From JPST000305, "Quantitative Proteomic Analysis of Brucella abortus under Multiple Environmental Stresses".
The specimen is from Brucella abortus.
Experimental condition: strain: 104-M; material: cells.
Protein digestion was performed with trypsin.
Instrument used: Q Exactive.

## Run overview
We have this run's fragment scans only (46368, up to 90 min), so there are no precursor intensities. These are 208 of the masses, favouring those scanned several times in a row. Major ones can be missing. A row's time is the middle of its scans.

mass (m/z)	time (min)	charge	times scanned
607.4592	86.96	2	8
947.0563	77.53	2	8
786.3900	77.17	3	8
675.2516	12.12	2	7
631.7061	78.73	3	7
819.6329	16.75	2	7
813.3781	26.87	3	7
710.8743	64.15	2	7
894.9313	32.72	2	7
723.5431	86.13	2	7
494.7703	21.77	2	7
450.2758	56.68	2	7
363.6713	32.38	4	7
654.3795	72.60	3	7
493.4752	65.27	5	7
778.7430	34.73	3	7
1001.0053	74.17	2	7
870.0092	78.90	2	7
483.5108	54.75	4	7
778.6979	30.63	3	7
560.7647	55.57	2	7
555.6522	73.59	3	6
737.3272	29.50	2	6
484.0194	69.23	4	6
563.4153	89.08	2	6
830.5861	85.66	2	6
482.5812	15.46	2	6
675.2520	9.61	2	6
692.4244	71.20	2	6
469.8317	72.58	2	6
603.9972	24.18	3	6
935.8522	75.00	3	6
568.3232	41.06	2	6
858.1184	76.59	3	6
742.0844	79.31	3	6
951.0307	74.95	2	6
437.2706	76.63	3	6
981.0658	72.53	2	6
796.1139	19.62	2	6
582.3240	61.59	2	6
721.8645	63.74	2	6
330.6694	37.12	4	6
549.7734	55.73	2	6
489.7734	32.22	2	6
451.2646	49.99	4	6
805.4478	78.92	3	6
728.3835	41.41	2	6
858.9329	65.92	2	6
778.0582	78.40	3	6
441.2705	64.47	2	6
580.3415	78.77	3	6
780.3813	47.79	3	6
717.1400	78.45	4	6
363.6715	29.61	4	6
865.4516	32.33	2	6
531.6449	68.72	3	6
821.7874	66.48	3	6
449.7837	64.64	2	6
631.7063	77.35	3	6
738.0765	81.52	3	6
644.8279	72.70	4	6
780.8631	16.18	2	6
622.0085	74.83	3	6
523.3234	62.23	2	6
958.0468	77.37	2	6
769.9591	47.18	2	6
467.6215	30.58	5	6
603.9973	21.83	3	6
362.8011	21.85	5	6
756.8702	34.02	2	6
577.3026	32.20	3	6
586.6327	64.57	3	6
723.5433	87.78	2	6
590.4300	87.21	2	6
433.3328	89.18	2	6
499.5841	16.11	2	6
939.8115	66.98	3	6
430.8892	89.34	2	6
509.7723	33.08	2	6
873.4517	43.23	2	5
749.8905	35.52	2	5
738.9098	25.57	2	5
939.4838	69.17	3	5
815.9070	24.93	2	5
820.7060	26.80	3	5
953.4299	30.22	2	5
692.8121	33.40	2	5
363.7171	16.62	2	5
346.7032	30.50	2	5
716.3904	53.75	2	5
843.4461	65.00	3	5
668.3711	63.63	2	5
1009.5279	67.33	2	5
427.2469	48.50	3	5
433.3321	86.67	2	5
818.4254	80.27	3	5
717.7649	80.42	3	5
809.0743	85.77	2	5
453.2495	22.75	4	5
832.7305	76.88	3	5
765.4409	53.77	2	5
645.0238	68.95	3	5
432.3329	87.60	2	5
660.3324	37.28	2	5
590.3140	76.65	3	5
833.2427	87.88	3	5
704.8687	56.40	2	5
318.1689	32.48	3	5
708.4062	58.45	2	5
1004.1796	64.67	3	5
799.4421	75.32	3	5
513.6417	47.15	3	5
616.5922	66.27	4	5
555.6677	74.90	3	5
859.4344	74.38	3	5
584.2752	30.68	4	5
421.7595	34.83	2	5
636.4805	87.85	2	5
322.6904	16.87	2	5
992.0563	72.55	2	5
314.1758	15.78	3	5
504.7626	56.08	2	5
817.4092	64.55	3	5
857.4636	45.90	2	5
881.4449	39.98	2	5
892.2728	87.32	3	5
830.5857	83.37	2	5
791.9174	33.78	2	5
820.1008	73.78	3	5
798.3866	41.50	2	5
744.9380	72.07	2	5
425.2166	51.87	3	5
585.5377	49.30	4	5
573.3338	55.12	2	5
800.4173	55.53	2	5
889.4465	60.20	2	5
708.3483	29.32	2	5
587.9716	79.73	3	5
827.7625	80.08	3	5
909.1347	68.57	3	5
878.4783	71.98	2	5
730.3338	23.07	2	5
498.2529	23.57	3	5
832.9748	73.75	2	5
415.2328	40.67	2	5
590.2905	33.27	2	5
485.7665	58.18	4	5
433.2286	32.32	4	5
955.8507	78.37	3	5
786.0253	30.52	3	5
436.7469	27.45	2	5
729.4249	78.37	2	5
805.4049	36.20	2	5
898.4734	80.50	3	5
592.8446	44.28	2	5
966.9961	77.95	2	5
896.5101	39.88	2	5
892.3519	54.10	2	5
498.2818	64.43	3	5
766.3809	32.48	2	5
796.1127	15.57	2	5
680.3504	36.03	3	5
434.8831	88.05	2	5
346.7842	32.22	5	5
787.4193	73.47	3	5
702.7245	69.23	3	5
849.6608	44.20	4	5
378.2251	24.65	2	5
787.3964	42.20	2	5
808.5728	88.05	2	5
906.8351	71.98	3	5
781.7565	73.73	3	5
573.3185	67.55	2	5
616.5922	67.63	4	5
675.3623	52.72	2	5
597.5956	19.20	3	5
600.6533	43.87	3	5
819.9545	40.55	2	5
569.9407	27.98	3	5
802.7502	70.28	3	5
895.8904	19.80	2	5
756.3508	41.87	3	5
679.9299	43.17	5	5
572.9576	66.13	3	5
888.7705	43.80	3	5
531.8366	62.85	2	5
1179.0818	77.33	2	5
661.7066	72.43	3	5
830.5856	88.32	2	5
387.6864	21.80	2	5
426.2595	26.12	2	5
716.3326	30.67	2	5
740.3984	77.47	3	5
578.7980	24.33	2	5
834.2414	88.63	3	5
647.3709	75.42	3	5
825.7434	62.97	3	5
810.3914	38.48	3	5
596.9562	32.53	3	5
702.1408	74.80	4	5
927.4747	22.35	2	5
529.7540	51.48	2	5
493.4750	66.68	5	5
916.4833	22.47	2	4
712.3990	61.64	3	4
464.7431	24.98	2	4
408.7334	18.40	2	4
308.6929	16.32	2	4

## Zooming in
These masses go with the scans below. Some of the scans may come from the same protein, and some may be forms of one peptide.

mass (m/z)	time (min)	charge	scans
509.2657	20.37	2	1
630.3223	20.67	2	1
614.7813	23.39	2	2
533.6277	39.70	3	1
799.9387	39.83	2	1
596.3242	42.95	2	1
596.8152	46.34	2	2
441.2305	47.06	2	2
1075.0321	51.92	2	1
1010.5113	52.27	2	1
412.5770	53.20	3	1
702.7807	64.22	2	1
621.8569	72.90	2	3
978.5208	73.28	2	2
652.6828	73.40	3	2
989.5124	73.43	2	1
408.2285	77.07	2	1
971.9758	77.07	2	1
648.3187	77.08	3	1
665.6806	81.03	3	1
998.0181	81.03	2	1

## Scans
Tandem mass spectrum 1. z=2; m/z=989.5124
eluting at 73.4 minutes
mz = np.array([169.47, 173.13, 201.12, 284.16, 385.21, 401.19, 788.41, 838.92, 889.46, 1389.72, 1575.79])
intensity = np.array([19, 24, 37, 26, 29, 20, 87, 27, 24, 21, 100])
Match: SLTTPIEGIDQLVQNAEK with a sodium ion in place of a proton (+21.982 Da); the site is not settled (40%)
Source protein: CydA, cytochrome d ubiquinol oxidase, subunit I (cydA, Q577R6), if the peptide is right
Fragment matches: a2+ at 173.13 | b2+ at 201.12 | b3-H2O+ at 284.16 | b4-H2O+ at 385.21 | y14++ at 788.41 | y15++ at 838.92 | y16++ at 889.46 | b13+ at 1389.72 | y14+ at 1575.79

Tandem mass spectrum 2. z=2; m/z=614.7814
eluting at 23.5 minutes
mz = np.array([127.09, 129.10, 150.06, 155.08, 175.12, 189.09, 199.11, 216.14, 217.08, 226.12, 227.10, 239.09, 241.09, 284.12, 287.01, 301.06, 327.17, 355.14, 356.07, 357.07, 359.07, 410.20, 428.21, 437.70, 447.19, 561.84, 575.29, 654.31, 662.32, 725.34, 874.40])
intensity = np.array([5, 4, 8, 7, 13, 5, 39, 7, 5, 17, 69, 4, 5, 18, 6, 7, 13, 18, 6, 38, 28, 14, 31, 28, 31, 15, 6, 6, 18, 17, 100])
Match: AGPEPDSKPEAM (99%)
Source protein: CydA, cytochrome d ubiquinol oxidase, subunit I (cydA, Q577R6)
Fragment matches: y1+ at 150.06 | b3+ at 226.12 | int(GPE) at 284.12 | int(PDSK) at 428.21 | y8++ at 437.70 | y4+ at 447.19 | y5+ at 575.29 | int(PEPDSK) at 654.31 | y6+ at 662.32 | y8+ at 874.40

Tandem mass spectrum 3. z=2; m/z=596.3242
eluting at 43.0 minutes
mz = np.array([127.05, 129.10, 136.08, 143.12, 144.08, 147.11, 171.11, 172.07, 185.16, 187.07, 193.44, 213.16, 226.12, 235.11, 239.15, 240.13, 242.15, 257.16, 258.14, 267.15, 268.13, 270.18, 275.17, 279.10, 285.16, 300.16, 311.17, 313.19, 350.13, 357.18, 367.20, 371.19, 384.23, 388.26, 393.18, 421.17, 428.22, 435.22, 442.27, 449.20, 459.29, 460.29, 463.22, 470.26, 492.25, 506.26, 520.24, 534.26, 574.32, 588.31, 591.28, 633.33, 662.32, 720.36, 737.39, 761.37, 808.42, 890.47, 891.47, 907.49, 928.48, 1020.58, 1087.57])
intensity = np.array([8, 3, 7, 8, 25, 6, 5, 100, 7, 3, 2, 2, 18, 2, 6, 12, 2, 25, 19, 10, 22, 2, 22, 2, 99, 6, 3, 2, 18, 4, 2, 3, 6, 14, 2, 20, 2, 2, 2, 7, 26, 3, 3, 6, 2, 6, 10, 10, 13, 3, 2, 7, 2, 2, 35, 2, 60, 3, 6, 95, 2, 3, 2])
Match: NGIVAYDALQK (99%)
Source protein: CydA, cytochrome d ubiquinol oxidase, subunit I (cydA, Q577R6)
Fragment matches: y1-H2O+ at 129.10 | Imm-Y at 136.08 | int(GI-CO) at 143.12 | a2+ at 144.08 | y1+ at 147.11 | int(GI) at 171.11 | b2+ at 172.07 | int(DA) at 187.07 | int(IV) at 213.16 | int(AY) at 235.11 | int(LQ) at 242.15 | a3+ at 257.16 | y2-NH3+ at 258.14 | b3-H2O+ at 267.15 | b3-NH3+ at 268.13 | int(GIV) at 270.18 | y2+ at 275.17 | int(YD) at 279.10 | b3+ at 285.16 | int(DAL) at 300.16 | int(ALQ) at 313.19 | int(AYD) at 350.13 | b4-NH3+ at 367.20 | b4+ at 384.23 | y3+ at 388.26 | int(AYDA) at 421.17 | int(DALQ) at 428.22 | y4-NH3+ at 442.27 | int(VAYD) at 449.20 | y4+ at 459.29 | int(YDAL) at 463.22 | y5+ at 574.32 | y6-NH3+ at 720.36 | y6+ at 737.39 | y7+ at 808.42 | y8-NH3+ at 890.47 | y8+ at 907.49 | y9+ at 1020.58

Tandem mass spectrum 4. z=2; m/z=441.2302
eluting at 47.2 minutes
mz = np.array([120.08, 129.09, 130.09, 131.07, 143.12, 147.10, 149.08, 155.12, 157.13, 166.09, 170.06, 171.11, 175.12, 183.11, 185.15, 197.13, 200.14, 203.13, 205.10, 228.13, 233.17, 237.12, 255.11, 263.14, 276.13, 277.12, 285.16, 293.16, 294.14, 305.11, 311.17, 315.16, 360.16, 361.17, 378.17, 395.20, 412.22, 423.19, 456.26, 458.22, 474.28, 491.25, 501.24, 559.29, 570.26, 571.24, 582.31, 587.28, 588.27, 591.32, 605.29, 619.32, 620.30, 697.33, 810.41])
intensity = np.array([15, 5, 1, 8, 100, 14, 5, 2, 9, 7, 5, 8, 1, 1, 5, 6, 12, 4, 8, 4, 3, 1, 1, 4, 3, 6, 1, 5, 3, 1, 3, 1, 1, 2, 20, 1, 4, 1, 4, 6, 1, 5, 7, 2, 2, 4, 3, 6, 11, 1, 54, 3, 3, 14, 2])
Match: ALDRYPF (90%)
Source protein: CydA, cytochrome d ubiquinol oxidase, subunit I (cydA, Q577R6)
Fragment matches: Imm-F at 120.08 | a2+ at 157.13 | y1+ at 166.09 | y2+ at 263.14 | b4+ at 456.26 | y4+ at 582.31 | a5+ at 591.32 | b5+ at 619.32 | y5+ at 697.33 | y6+ at 810.41

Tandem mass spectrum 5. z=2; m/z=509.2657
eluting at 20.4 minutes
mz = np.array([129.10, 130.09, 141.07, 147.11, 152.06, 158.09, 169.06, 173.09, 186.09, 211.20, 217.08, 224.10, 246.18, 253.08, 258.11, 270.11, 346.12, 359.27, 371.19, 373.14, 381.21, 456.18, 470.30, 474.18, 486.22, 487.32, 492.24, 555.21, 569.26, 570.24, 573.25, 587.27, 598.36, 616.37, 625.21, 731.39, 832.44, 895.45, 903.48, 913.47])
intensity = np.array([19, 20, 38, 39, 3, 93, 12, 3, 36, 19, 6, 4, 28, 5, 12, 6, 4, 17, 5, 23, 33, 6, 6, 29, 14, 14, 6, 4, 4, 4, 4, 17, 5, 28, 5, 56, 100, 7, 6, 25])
Match: NATDEQIVK (99%)
Source protein: CydA, cytochrome d ubiquinol oxidase, subunit I (cydA, Q577R6)
Fragment matches: y1-H2O+ at 129.10 | y1-NH3+ at 130.09 | y1+ at 147.11 | a2+ at 158.09 | b2-NH3+ at 169.06 | int(AT) at 173.09 | b2+ at 186.09 | int(TD) at 217.08 | y2+ at 246.18 | int(EQ) at 258.11 | b3-NH3+ at 270.11 | int(TDE) at 346.12 | y3+ at 359.27 | int(EQI) at 371.19 | int(DEQ) at 373.14 | y4-NH3+ at 470.30 | int(TDEQ) at 474.18 | int(DEQI) at 486.22 | y4+ at 487.32 | y5-H2O+ at 598.36 | y5+ at 616.37 | y6+ at 731.39 | y7+ at 832.44 | y8+ at 903.48

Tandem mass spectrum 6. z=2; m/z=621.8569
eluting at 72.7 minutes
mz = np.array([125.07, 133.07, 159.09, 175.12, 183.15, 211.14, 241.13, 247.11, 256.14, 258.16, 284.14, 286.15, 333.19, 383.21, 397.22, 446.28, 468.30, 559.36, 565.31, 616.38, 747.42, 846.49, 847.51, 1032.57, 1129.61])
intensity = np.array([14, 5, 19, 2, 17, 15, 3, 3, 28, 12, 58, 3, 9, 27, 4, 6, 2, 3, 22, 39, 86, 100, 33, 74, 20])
Match: IPWVMGLIGTR (99%)
Source protein: CydA, cytochrome d ubiquinol oxidase, subunit I (cydA, Q577R6)
Fragment matches: Imm-W at 159.09 | y1+ at 175.12 | a2+ at 183.15 | b2+ at 211.14 | int(PW-CO) at 256.14 | int(WV-CO) at 258.16 | int(PW) at 284.14 | int(WV) at 286.15 | y3+ at 333.19 | int(PWV) at 383.21 | b3+ at 397.22 | y4+ at 446.28 | y5+ at 559.36 | y10++ at 565.31 | y6+ at 616.38 | y7+ at 747.42 | y8+ at 846.49 | y9+ at 1032.57 | y10+ at 1129.61

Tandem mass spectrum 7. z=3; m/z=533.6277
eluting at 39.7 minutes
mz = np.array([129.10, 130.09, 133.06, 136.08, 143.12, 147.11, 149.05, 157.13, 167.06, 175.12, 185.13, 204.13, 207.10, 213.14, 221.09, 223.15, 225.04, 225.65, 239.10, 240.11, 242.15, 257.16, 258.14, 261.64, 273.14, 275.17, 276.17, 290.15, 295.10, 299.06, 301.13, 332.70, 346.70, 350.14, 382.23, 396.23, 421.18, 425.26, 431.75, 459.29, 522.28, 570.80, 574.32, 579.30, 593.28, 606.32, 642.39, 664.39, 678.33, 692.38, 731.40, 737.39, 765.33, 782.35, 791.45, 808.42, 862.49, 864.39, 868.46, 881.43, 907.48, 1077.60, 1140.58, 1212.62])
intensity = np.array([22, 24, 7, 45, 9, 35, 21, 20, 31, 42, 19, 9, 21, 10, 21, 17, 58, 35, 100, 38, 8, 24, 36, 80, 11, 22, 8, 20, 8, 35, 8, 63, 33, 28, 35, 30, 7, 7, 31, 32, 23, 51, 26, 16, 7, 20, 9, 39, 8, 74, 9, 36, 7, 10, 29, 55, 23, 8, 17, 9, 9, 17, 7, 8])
Compared with scan 3, the neutral mass is about 407.23 Da heavier. The peaks in common include scan 3's y2+, y4+, y5+, y6+, y7+ and y8+. Shifted by that mass: scan 3's b2+ to 579.30 (b5+ here), b3+ to 692.38 (b6+ here), b4+ to 791.45 (b7+ here).
Match: HIRN(+0.98)GIVAYDALQK (98%)
Source protein: CydA, cytochrome d ubiquinol oxidase, subunit I (cydA, Q577R6)
Fragment matches: y1-H2O+ at 129.10 | y1-NH3+ at 130.09 | Imm-Y at 136.08 | int(AL-CO) at 157.13 | int(AL) at 185.13 | b3++ at 204.13 | a2+ at 223.15 | int(LQ) at 242.15 | y2-H2O+ at 257.16 | y2-NH3+ at 258.14 | b4++ at 261.64 | y2+ at 275.17 | b5++ at 290.15 | b6++ at 346.70 | int(AYD) at 350.14 | b7++ at 396.23 | int(AYDA) at 421.18 | b8++ at 431.75 | y4+ at 459.29 | b4+ at 522.28 | b10++ at 570.80 | y5+ at 574.32 | b5+ at 579.30 | b11++ at 606.32 | a6+ at 664.39 | b6+ at 692.38 | y13++ at 731.40 | y6+ at 737.39 | b7+ at 791.45 | y7+ at 808.42 | b8+ at 862.49 | y8+ at 907.48 | y10+ at 1077.60 | b10+ at 1140.58

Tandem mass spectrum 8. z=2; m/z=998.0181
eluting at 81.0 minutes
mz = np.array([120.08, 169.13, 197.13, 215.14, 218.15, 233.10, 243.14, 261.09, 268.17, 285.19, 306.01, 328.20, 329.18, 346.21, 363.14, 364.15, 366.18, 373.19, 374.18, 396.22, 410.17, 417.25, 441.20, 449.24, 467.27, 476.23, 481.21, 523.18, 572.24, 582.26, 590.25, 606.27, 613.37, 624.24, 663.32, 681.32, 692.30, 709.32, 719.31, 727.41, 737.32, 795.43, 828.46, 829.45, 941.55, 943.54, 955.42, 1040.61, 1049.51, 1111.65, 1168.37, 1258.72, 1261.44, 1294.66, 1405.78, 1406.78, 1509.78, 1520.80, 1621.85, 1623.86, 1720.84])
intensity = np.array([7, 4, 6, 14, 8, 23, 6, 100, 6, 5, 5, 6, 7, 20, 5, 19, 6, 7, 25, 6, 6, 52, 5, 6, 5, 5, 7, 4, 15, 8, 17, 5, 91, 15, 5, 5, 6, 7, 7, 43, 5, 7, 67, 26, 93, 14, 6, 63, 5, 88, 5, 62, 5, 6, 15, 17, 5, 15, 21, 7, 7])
Match: MEITDFFAVLTNPVAQAK (99%)
Source protein: CydA, cytochrome d ubiquinol oxidase, subunit I (cydA, Q577R6)
Fragment matches: Imm-F at 120.08 | int(PV-CO) at 169.13 | int(PV) at 197.13 | int(IT) at 215.14 | y2+ at 218.15 | a2+ at 233.10 | int(EI) at 243.14 | b2+ at 261.09 | int(PVA) at 268.17 | y3-H2O+ at 328.20 | y3-NH3+ at 329.18 | y3+ at 346.21 | int(TDF) at 364.15 | int(FFA) at 366.18 | b3+ at 374.18 | int(PVAQ) at 396.22 | int(DFF) at 410.17 | y4+ at 417.25 | int(DFFA) at 481.21 | b5-H2O+ at 572.24 | b5+ at 590.25 | y6+ at 613.37 | a6+ at 709.32 | b6-H2O+ at 719.31 | y7+ at 727.41 | b6+ at 737.32 | y8+ at 828.46 | y9+ at 941.55 | b8+ at 955.42 | y10+ at 1040.61 | y11+ at 1111.65 | y12+ at 1258.72 | y13+ at 1405.78 | y13+ 13C at 1406.78 | y14+ at 1520.80 | y15+ at 1621.85

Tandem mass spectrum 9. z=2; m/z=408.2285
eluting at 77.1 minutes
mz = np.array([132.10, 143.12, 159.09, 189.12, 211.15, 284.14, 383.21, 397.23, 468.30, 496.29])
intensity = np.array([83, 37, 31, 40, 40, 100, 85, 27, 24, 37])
Against scan 6, the neutral mass is about 427.26 Da lighter. The peaks in common include scan 6's b2+ and b3+. Shifted by that mass: scan 6's y5+ to 132.10 (y1+ here), y6+ to 189.12 (y2+ here).
Match: IPWVMGL (99%)
Source protein: CydA, cytochrome d ubiquinol oxidase, subunit I (cydA, Q577R6)
Fragment matches: y1+ at 132.10 | Imm-W at 159.09 | y2+ at 189.12 | b2+ at 211.15 | int(PW) at 284.14 | int(PWV) at 383.21 | b3+ at 397.23 | a4+ at 468.30 | b4+ at 496.29

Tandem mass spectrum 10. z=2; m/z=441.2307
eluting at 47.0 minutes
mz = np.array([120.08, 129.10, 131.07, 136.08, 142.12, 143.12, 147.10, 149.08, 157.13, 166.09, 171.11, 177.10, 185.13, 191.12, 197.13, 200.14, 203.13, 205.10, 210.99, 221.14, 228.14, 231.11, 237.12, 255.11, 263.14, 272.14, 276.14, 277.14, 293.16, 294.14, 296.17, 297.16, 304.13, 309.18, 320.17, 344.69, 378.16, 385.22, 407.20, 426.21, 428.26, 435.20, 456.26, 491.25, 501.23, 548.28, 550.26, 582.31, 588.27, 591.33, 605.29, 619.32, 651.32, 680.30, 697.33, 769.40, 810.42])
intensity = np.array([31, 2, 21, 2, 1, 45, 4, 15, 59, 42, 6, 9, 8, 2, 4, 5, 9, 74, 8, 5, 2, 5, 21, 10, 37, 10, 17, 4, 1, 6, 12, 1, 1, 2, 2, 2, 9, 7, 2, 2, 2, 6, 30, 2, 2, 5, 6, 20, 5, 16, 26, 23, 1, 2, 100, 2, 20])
The same precursor as scan 4 and at about the same time. The peaks in common include that scan's b4+, b5+, y1+, y2+, y4+, y5+ and y6+.
Match: ALDRYPF (99%)
Source protein: CydA, cytochrome d ubiquinol oxidase, subunit I (cydA, Q577R6)
Fragment matches: Imm-F at 120.08 | Imm-Y at 136.08 | a2+ at 157.13 | y1+ at 166.09 | b2+ at 185.13 | y2+ at 263.14 | int(DR) at 272.14 | int(RY) at 320.17 | int(LDR) at 385.22 | y3+ at 426.21 | a4+ at 428.26 | int(DRY) at 435.20 | b4+ at 456.26 | y4+ at 582.31 | a5+ at 591.33 | b5+ at 619.32 | y5-NH3+ at 680.30 | y5+ at 697.33 | y6+ at 810.42

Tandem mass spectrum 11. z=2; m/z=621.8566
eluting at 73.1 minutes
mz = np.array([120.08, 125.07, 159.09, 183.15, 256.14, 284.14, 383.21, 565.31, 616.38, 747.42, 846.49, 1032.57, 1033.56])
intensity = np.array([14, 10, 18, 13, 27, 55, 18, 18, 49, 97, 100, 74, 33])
Same precursor as scan 6 and at about the same time. Recurring here: scan 6's y6+, y7+, y8+, y9+ and y10++.
Match: IPWVMGLIGTR (99%)
Source protein: CydA, cytochrome d ubiquinol oxidase, subunit I (cydA, Q577R6)
Fragment matches: Imm-W at 159.09 | a2+ at 183.15 | int(PW-CO) at 256.14 | int(PW) at 284.14 | int(PWV) at 383.21 | y10++ at 565.31 | y6+ at 616.38 | y7+ at 747.42 | y8+ at 846.49 | y9+ at 1032.57

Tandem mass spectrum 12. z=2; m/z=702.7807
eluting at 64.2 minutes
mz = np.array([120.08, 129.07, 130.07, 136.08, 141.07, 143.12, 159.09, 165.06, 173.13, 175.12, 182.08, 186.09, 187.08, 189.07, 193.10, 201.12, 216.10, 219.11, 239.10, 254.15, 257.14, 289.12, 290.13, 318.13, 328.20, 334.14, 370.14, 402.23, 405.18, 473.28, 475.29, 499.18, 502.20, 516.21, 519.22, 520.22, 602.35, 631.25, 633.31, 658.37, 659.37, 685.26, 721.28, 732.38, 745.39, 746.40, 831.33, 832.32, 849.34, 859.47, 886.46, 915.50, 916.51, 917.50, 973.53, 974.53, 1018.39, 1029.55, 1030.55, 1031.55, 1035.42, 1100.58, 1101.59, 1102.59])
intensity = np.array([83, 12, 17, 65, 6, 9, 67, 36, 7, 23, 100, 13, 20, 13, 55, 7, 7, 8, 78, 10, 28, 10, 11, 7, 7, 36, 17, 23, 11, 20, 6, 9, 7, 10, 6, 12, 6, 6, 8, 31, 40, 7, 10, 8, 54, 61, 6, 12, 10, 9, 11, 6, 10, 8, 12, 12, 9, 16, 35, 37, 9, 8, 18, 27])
Match: DAFADNSQWMGY (99%)
Source protein: CydA, cytochrome d ubiquinol oxidase, subunit I (cydA, Q577R6)
Fragment matches: Imm-F at 120.08 | Imm-Y at 136.08 | y1+ at 182.08 | y2+ at 239.10 | b3+ at 334.14 | y3+ at 370.14 | b4+ at 405.18 | b7+ at 721.28 | b8-H2O+ at 831.33 | b8-NH3+ at 832.32 | b8+ at 849.34 | b9-NH3+ at 1018.39 | b9+ at 1035.42

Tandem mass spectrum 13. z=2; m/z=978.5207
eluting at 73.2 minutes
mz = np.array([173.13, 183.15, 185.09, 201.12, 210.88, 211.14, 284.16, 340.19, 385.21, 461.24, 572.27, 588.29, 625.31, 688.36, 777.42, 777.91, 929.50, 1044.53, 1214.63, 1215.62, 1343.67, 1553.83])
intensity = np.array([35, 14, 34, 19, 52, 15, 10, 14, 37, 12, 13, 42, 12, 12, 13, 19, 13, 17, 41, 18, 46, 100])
Match: SLTTPIEGIDQLVQNAEK (90%)
Source protein: CydA, cytochrome d ubiquinol oxidase, subunit I (cydA, Q577R6)
Fragment matches: a2+ at 173.13 | int(PI-CO) at 183.15 | b2+ at 201.12 | int(PI) at 211.14 | b3-H2O+ at 284.16 | b4-H2O+ at 385.21 | y4+ at 461.24 | y5-NH3+ at 572.27 | y6+ at 688.36 | y14++ at 777.42 | y8+ at 929.50 | y9+ at 1044.53 | y11+ at 1214.63 | y12+ at 1343.67 | y14+ at 1553.83

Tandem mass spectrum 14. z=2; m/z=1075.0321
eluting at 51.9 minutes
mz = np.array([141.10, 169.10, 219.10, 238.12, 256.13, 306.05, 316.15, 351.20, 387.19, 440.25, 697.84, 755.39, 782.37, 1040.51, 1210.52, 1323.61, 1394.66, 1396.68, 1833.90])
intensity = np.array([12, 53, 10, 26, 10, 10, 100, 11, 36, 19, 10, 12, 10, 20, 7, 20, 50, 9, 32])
Match: AGPEPDSKPEAMLAPASIAPAE (90%)
Source protein: CydA, cytochrome d ubiquinol oxidase, subunit I (cydA, Q577R6)
Fragment matches: int(AP-CO) at 141.10 | int(AP) at 169.10 | y2+ at 219.10 | int(PAS-H2O) at 238.12 | int(PAS) at 256.13 | y3+ at 316.15 | y4+ at 387.19 | b14++ at 697.84 | y8+ at 755.39 | b8+ at 782.37 | b12+ at 1210.52 | b13+ at 1323.61 | b14+ at 1394.66 | b19+ at 1833.90

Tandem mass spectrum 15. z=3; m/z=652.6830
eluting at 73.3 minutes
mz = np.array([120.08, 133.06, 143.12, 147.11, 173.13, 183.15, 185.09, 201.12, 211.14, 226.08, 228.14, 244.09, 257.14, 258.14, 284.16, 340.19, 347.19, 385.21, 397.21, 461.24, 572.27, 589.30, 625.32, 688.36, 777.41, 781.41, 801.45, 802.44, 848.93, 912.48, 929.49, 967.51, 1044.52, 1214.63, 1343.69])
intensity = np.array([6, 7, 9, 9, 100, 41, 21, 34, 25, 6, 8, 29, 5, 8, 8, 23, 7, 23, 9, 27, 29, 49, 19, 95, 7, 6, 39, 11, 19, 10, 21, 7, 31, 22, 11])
The same neutral mass as scan 13, at another charge and at about the same time. The peaks in common include that scan's b2+, y4+, y6+, y8+, y9+, y11+, y12+ and y14++.
Match: SLTTPIEGIDQLVQNAEK (99%)
Source protein: CydA, cytochrome d ubiquinol oxidase, subunit I (cydA, Q577R6)
Fragment matches: y1+ at 147.11 | a2+ at 173.13 | int(PI-CO) at 183.15 | b2+ at 201.12 | int(PI) at 211.14 | int(VQ) at 228.14 | int(DQ) at 244.09 | y2-H2O+ at 258.14 | b3-H2O+ at 284.16 | int(PIE) at 340.19 | y3+ at 347.19 | b4-H2O+ at 385.21 | int(PIEG) at 397.21 | y4+ at 461.24 | y5-NH3+ at 572.27 | y5+ at 589.30 | int(PIEGID) at 625.32 | y6+ at 688.36 | y14++ at 777.41 | b8-H2O+ at 781.41 | y7+ at 801.45 | y8-NH3+ at 912.48 | y8+ at 929.49 | y9+ at 1044.52 | y11+ at 1214.63 | y12+ at 1343.69

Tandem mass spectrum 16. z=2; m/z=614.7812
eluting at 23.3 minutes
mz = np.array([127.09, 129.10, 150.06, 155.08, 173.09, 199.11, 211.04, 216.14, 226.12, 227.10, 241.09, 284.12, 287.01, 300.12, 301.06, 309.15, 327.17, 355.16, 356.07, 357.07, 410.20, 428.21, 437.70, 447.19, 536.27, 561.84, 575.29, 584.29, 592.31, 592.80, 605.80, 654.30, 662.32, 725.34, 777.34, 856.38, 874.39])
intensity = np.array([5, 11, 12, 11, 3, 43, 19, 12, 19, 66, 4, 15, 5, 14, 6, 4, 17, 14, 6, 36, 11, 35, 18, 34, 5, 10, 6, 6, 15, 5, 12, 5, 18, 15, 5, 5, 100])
Same precursor as scan 2 and at about the same time. Shared peaks include scan 2's b3+, y1+, y4+, y5+, y6+, y8+ and y8++.
Match: AGPEPDSKPEAM (99%)
Source protein: CydA, cytochrome d ubiquinol oxidase, subunit I (cydA, Q577R6)
Fragment matches: y1+ at 150.06 | b3+ at 226.12 | int(GPE) at 284.12 | int(PDS) at 300.12 | a4+ at 327.17 | b4+ at 355.16 | int(PDSK) at 428.21 | y8++ at 437.70 | y4+ at 447.19 | y5+ at 575.29 | y6+ at 662.32 | y7+ at 777.34 | y8-H2O+ at 856.38 | y8+ at 874.39

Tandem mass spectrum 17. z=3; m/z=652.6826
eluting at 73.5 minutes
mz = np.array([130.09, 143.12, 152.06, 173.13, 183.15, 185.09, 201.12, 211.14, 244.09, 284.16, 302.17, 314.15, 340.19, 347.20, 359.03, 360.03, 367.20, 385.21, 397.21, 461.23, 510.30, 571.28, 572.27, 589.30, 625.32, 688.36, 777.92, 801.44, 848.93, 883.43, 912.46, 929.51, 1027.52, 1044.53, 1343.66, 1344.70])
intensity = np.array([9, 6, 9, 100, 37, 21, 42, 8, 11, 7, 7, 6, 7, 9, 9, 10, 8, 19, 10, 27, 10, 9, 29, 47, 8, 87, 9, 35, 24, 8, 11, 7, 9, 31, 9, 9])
Same neutral mass as scan 13, at another charge and at about the same time. Recurring here: scan 13's b2+, y4+, y6+, y8+, y9+ and y12+.
Match: SLTTPIEGIDQLVQNAEK (99%)
Source protein: CydA, cytochrome d ubiquinol oxidase, subunit I (cydA, Q577R6)
Fragment matches: y1-NH3+ at 130.09 | a2+ at 173.13 | int(PI-CO) at 183.15 | b2+ at 201.12 | int(PI) at 211.14 | int(DQ) at 244.09 | b3-H2O+ at 284.16 | b3+ at 302.17 | int(QNA) at 314.15 | int(PIE) at 340.19 | y3+ at 347.20 | b4-H2O+ at 385.21 | int(PIEG) at 397.21 | y4+ at 461.23 | int(PIEGI) at 510.30 | y5-H2O+ at 571.28 | y5-NH3+ at 572.27 | y5+ at 589.30 | int(PIEGID) at 625.32 | y6+ at 688.36 | y7+ at 801.44 | y8-NH3+ at 912.46 | y8+ at 929.51 | b10+ at 1027.52 | y9+ at 1044.53 | y12+ at 1343.66

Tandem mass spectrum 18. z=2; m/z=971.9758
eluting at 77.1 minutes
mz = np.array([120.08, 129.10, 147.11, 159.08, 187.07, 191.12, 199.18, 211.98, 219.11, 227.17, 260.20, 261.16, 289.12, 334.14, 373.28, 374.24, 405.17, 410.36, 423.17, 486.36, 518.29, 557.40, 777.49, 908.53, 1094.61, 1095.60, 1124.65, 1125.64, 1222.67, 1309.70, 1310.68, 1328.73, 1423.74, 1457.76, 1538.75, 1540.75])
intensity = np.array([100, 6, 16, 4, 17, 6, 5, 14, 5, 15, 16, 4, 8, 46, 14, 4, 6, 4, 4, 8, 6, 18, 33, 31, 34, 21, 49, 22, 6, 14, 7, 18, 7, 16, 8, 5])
Compared with scan 12, this peptide measures about 538.39 Da heavier. Recurring here: that scan's b3+ and b4+. Shifted by that mass: scan 12's y2+ to 777.49 (y7+ here), y3+ to 908.53 (y8+ here).
Match: DAFADNSQWMGYALLLK (99%)
Source protein: CydA, cytochrome d ubiquinol oxidase, subunit I (cydA, Q577R6)
Fragment matches: Imm-F at 120.08 | y1-H2O+ at 129.10 | y1+ at 147.11 | a2+ at 159.08 | b2+ at 187.07 | int(AF-CO) at 191.12 | int(LL-CO) at 199.18 | int(AF) at 219.11 | int(LL) at 227.17 | y2+ at 260.20 | b3+ at 334.14 | y3+ at 373.28 | b4+ at 405.17 | int(MGYA) at 423.17 | y4+ at 486.36 | y5+ at 557.40 | y7+ at 777.49 | y8+ at 908.53 | y9+ at 1094.61 | y10+ at 1222.67 | y11+ at 1309.70 | y12+ at 1423.74 | y13+ at 1538.75

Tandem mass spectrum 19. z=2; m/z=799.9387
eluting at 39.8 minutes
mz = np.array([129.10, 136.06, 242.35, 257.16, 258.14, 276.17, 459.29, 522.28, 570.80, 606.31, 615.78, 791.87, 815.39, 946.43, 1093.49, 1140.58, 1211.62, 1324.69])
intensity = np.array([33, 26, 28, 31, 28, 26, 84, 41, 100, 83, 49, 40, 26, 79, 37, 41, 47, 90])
Same neutral mass as scan 7, at another charge and at about the same time. The peaks in common include scan 7's b4+, b10+, b10++, b11++ and y4+.
Match: HIRN(+0.98)GIVAYDALQK (85%)
Source protein: CydA, cytochrome d ubiquinol oxidase, subunit I (cydA, Q577R6)
Fragment matches: y1-H2O+ at 129.10 | y2-H2O+ at 257.16 | y2-NH3+ at 258.14 | y4+ at 459.29 | b4+ at 522.28 | b10++ at 570.80 | b11++ at 606.31 | b10+ at 1140.58 | b11+ at 1211.62 | b12+ at 1324.69

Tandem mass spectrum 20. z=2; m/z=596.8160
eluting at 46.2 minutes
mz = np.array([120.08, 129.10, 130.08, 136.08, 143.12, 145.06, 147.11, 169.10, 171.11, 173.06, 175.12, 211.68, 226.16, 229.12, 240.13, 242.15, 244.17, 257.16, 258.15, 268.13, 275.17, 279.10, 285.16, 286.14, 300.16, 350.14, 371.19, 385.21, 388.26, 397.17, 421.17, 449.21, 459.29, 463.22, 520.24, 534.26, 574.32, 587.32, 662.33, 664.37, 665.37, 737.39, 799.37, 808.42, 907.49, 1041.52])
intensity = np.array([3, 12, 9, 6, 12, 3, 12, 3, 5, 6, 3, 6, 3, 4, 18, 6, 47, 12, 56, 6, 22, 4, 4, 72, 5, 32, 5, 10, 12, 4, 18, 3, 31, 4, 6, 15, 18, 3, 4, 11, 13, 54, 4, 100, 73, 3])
Against scan 3, the neutral mass is about 0.98 Da heavier. Shared peaks include scan 3's y1+, y2+, y3+, y4+, y5+, y6+, y7+ and y8+. Moved by the same mass: that scan's b2+ to 173.06, b3+ to 286.14, b4+ to 385.21.
Match: N(+0.98)GIVAYDALQK (98%)
Source protein: CydA, cytochrome d ubiquinol oxidase, subunit I (cydA, Q577R6)
Fragment matches: y1-H2O+ at 129.10 | Imm-Y at 136.08 | int(GI-CO) at 143.12 | a2+ at 145.06 | y1+ at 147.11 | int(GI) at 171.11 | b2+ at 173.06 | int(LQ) at 242.15 | y2-H2O+ at 257.16 | a3+ at 258.15 | b3-H2O+ at 268.13 | y2+ at 275.17 | int(YD) at 279.10 | b3+ at 286.14 | int(DAL) at 300.16 | int(AYD) at 350.14 | b4+ at 385.21 | y3+ at 388.26 | int(AYDA) at 421.17 | int(VAYD) at 449.21 | y4+ at 459.29 | y5+ at 574.32 | y6+ at 737.39 | y7+ at 808.42 | y8+ at 907.49

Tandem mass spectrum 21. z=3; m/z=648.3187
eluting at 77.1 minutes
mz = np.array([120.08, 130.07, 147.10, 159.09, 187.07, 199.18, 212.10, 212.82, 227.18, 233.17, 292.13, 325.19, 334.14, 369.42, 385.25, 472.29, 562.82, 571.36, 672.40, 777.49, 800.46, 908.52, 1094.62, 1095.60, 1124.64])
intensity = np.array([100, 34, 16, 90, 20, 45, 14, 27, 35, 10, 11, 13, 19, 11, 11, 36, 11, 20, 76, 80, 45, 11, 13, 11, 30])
The same neutral mass as scan 18, in a different charge state and at about the same time. Recurring here: scan 18's b2+, b3+, y7+ and y8+.
Match: DAFADNSQWMGYALLLK (90%)
Source protein: CydA, cytochrome d ubiquinol oxidase, subunit I (cydA, Q577R6)
Fragment matches: Imm-F at 120.08 | b2+ at 187.07 | int(GYA) at 292.13 | b3+ at 334.14 | y7+ at 777.49 | y8+ at 908.52
Likely interfering peptide: IIFLEGFPNLQTVSPLR/3 at m/z 648.70, with b2+ at 227.18 | y3+ at 385.25 | y4+ at 472.29 | y5+ at 571.36 | y6+ at 672.40 | y7+ at 800.46 | y10+ at 1124.64

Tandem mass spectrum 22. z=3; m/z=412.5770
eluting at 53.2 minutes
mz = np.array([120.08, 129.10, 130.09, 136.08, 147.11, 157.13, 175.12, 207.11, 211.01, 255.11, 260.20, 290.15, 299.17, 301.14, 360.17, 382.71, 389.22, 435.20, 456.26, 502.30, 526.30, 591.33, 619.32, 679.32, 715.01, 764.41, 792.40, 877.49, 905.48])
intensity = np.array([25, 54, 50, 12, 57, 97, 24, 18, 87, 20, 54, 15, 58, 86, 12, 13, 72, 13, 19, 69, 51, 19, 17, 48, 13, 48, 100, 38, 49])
Match: ALDRYPFLLK (99%)
Source protein: CydA, cytochrome d ubiquinol oxidase, subunit I (cydA, Q577R6)
Fragment matches: Imm-F at 120.08 | y1-H2O+ at 129.10 | y1-NH3+ at 130.09 | Imm-Y at 136.08 | y1+ at 147.11 | a2+ at 157.13 | y2+ at 260.20 | int(DRY) at 435.20 | b4+ at 456.26 | y8++ at 526.30 | a5+ at 591.33 | b5+ at 619.32

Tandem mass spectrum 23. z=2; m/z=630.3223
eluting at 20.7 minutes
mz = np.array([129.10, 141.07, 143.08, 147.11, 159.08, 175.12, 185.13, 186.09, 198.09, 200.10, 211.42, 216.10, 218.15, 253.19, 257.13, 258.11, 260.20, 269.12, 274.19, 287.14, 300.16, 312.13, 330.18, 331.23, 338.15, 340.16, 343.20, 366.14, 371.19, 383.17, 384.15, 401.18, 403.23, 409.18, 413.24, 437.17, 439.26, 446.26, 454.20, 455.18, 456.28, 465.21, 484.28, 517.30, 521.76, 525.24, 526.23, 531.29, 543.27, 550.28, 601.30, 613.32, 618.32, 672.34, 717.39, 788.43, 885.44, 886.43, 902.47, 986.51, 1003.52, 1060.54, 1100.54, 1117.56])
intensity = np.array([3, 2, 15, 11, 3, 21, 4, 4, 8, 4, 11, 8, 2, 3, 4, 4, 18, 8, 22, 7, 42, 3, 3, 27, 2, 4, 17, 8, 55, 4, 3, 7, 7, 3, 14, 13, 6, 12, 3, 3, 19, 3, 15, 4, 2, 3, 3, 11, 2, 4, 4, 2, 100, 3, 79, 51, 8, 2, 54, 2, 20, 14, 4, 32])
Match: AAGGTNAVSQEVR (99%)
Source protein: CydA, cytochrome d ubiquinol oxidase, subunit I (cydA, Q577R6)
Fragment matches: int(GT-H2O) at 141.07 | b2+ at 143.08 | int(GT) at 159.08 | y1+ at 175.12 | int(NA) at 186.09 | int(TN-H2O) at 198.09 | b3+ at 200.10 | int(TN) at 216.10 | b4+ at 257.13 | int(QE) at 258.11 | int(TNA-H2O) at 269.12 | y2+ at 274.19 | int(TNA) at 287.14 | b5-H2O+ at 340.16 | y3+ at 403.23 | b6-H2O+ at 454.20 | b6-NH3+ at 455.18 | b7-H2O+ at 525.24 | y4+ at 531.29 | y11-H2O++ at 550.28 | y5+ at 618.32 | y6+ at 717.39 | y7+ at 788.43 | y8-NH3+ at 885.44 | y8+ at 902.47 | y9+ at 1003.52 | y10+ at 1060.54 | y11-NH3+ at 1100.54 | y11+ at 1117.56

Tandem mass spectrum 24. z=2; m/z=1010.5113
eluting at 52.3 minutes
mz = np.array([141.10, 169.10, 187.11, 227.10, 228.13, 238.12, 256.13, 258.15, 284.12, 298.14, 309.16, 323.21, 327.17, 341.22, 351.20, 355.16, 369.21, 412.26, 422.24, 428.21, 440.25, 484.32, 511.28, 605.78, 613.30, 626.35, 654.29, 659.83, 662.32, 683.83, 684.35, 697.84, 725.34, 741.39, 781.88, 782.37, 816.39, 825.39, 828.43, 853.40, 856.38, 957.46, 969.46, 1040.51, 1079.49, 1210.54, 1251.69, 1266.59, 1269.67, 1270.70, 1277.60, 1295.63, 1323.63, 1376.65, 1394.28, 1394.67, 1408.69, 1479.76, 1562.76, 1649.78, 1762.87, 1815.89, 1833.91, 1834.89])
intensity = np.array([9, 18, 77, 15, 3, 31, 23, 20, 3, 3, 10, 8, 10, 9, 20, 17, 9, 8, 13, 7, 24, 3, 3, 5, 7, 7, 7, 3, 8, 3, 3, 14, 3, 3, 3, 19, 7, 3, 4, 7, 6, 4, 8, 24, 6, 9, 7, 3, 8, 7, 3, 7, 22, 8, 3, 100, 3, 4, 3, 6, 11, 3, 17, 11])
Relative to scan 14, this peptide measures about 129.04 Da lighter. Shared peaks include that scan's b8+, b12+, b13+, b14+, b14++ and b19+. Moved by the same mass: that scan's y3+ to 187.11 (y2+ here), y4+ to 258.15 (y3+ here), y8+ to 626.35 (y7+ here).
Match: AGPEPDSKPEAMLAPASIAPA (99%)
Source protein: CydA, cytochrome d ubiquinol oxidase, subunit I (cydA, Q577R6)
Fragment matches: y2-H2O+ at 169.10 | y2+ at 187.11 | int(PE) at 227.10 | int(PAS-H2O) at 238.12 | int(PAS) at 256.13 | y3+ at 258.15 | int(GPE) at 284.12 | int(PEA) at 298.14 | a4+ at 327.17 | b4+ at 355.16 | int(PASI) at 369.21 | int(PDSK) at 428.21 | y5-H2O+ at 440.25 | y6-H2O+ at 511.28 | b12++ at 605.78 | int(PEAMLA) at 613.30 | y7+ at 626.35 | b13++ at 662.32 | b14++ at 697.84 | b16++ at 781.88 | b8+ at 782.37 | b17-H2O++ at 816.39 | b17++ at 825.39 | b11+ at 1079.49 | b12+ at 1210.54 | a13+ at 1295.63 | b13+ at 1323.63 | b14-H2O+ at 1376.65 | b14+ at 1394.67 | b16+ at 1562.76 | b17+ at 1649.78 | b18+ at 1762.87 | b19-H2O+ at 1815.89 | b19+ at 1833.91

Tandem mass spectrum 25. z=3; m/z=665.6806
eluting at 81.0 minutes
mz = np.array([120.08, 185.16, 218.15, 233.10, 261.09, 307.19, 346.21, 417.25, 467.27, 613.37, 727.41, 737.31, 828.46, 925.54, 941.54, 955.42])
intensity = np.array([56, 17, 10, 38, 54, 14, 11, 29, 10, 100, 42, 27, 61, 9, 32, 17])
The same neutral mass as scan 8, at another charge and at about the same time. The peaks in common include scan 8's b8+, y2+, y3+, y4+, y6+, y7+, y8+ and y9+.
Match: MEITDFFAVLTNPVAQAK (99%)
Source protein: CydA, cytochrome d ubiquinol oxidase, subunit I (cydA, Q577R6)
Fragment matches: Imm-F at 120.08 | y2+ at 218.15 | a2+ at 233.10 | b2+ at 261.09 | y6++ at 307.19 | y3+ at 346.21 | y4+ at 417.25 | int(PVAQA) at 467.27 | y6+ at 613.37 | y7+ at 727.41 | b6+ at 737.31 | y8+ at 828.46 | y9+ at 941.54 | b8+ at 955.42

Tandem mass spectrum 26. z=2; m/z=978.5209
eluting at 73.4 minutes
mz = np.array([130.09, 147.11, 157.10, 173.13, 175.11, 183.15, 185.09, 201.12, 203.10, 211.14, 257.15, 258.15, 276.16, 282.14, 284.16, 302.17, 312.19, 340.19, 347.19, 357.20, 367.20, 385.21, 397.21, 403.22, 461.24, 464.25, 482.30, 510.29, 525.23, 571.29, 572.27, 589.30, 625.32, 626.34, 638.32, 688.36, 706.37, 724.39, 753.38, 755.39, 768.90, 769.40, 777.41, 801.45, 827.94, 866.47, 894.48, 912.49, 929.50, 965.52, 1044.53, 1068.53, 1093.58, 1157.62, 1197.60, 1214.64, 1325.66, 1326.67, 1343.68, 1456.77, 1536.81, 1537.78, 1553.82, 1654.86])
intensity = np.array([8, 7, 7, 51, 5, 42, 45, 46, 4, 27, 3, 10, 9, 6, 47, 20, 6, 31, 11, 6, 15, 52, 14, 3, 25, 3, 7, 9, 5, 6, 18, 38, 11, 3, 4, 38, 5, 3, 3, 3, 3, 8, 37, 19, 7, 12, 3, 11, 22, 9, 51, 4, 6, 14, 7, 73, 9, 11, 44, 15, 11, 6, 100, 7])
Same neutral mass as scan 15, at another charge and at about the same time. Shared peaks include scan 15's y5+, y6+, y7+, y8+, y9+, y11+, y12+ and y14++.
Match: SLTTPIEGIDQLVQNAEK (99%)
Source protein: CydA, cytochrome d ubiquinol oxidase, subunit I (cydA, Q577R6)
Fragment matches: y1-NH3+ at 130.09 | y1+ at 147.11 | a2+ at 173.13 | int(TT-CO) at 175.11 | int(PI-CO) at 183.15 | int(TT-H2O) at 185.09 | b2+ at 201.12 | int(TT) at 203.10 | int(PI) at 211.14 | y2-H2O+ at 258.15 | y2+ at 276.16 | b3-H2O+ at 284.16 | b3+ at 302.17 | int(TPI) at 312.19 | int(PIE) at 340.19 | y3+ at 347.19 | b4-H2O+ at 385.21 | int(PIEG) at 397.21 | b4+ at 403.22 | y4+ at 461.24 | int(PIEGI) at 510.29 | y5-H2O+ at 571.29 | y5-NH3+ at 572.27 | y5+ at 589.30 | int(PIEGID) at 625.32 | y6+ at 688.36 | b7-H2O+ at 724.39 | y14-NH3++ at 768.90 | y14++ at 777.41 | y7+ at 801.45 | y15++ at 827.94 | y8+ at 929.50 | y9+ at 1044.53 | y10+ at 1157.62 | y11+ at 1214.64 | y12+ at 1343.68 | y13+ at 1456.77 | y14+ at 1553.82 | y15+ at 1654.86

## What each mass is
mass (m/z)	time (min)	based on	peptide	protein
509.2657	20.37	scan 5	NATDEQIVK	cydA
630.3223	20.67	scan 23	AAGGTNAVSQEVR	cydA
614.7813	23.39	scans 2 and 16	AGPEPDSKPEAM	cydA
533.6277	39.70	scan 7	HIRN(+0.98)GIVAYDALQK	cydA
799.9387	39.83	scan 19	HIRN(+0.98)GIVAYDALQK	cydA
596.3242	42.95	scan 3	NGIVAYDALQK	cydA
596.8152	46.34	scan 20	N(+0.98)GIVAYDALQK	cydA
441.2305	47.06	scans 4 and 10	ALDRYPF	cydA
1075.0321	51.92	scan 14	AGPEPDSKPEAMLAPASIAPAE	cydA
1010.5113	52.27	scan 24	AGPEPDSKPEAMLAPASIAPA	cydA
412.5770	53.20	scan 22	ALDRYPFLLK	cydA
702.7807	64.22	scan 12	DAFADNSQWMGY	cydA
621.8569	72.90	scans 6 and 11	IPWVMGLIGTR	cydA
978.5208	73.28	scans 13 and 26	SLTTPIEGIDQLVQNAEK	cydA
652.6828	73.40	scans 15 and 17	SLTTPIEGIDQLVQNAEK	cydA
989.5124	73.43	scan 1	SLTTPIEGIDQLVQNAEK with a sodium ion in place of a proton (+21.982 Da) (unlocalised) (only a guess)	cydA, if the peptide is right
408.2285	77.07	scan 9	IPWVMGL	cydA
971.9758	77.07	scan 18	DAFADNSQWMGYALLLK	cydA
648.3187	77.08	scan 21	DAFADNSQWMGYALLLK	cydA
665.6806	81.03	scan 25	MEITDFFAVLTNPVAQAK	cydA
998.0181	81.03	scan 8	MEITDFFAVLTNPVAQAK	cydA

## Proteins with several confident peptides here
- Scans 2, 3, 4, 5, 6, 7, 8, 9, 10, 11, 12, 13, 14, 15, 16, 17, 18, 19, 20, 21, 22, 23, 24, 25 and 26: 15 peptides of CydA, cytochrome d ubiquinol oxidase, subunit I (cydA, Q577R6). These scans cover residues 167-184, 289-331, 334-363, 371-379, 420-429 and 504-525 of its 525 residues. Scan 1 may belong here too.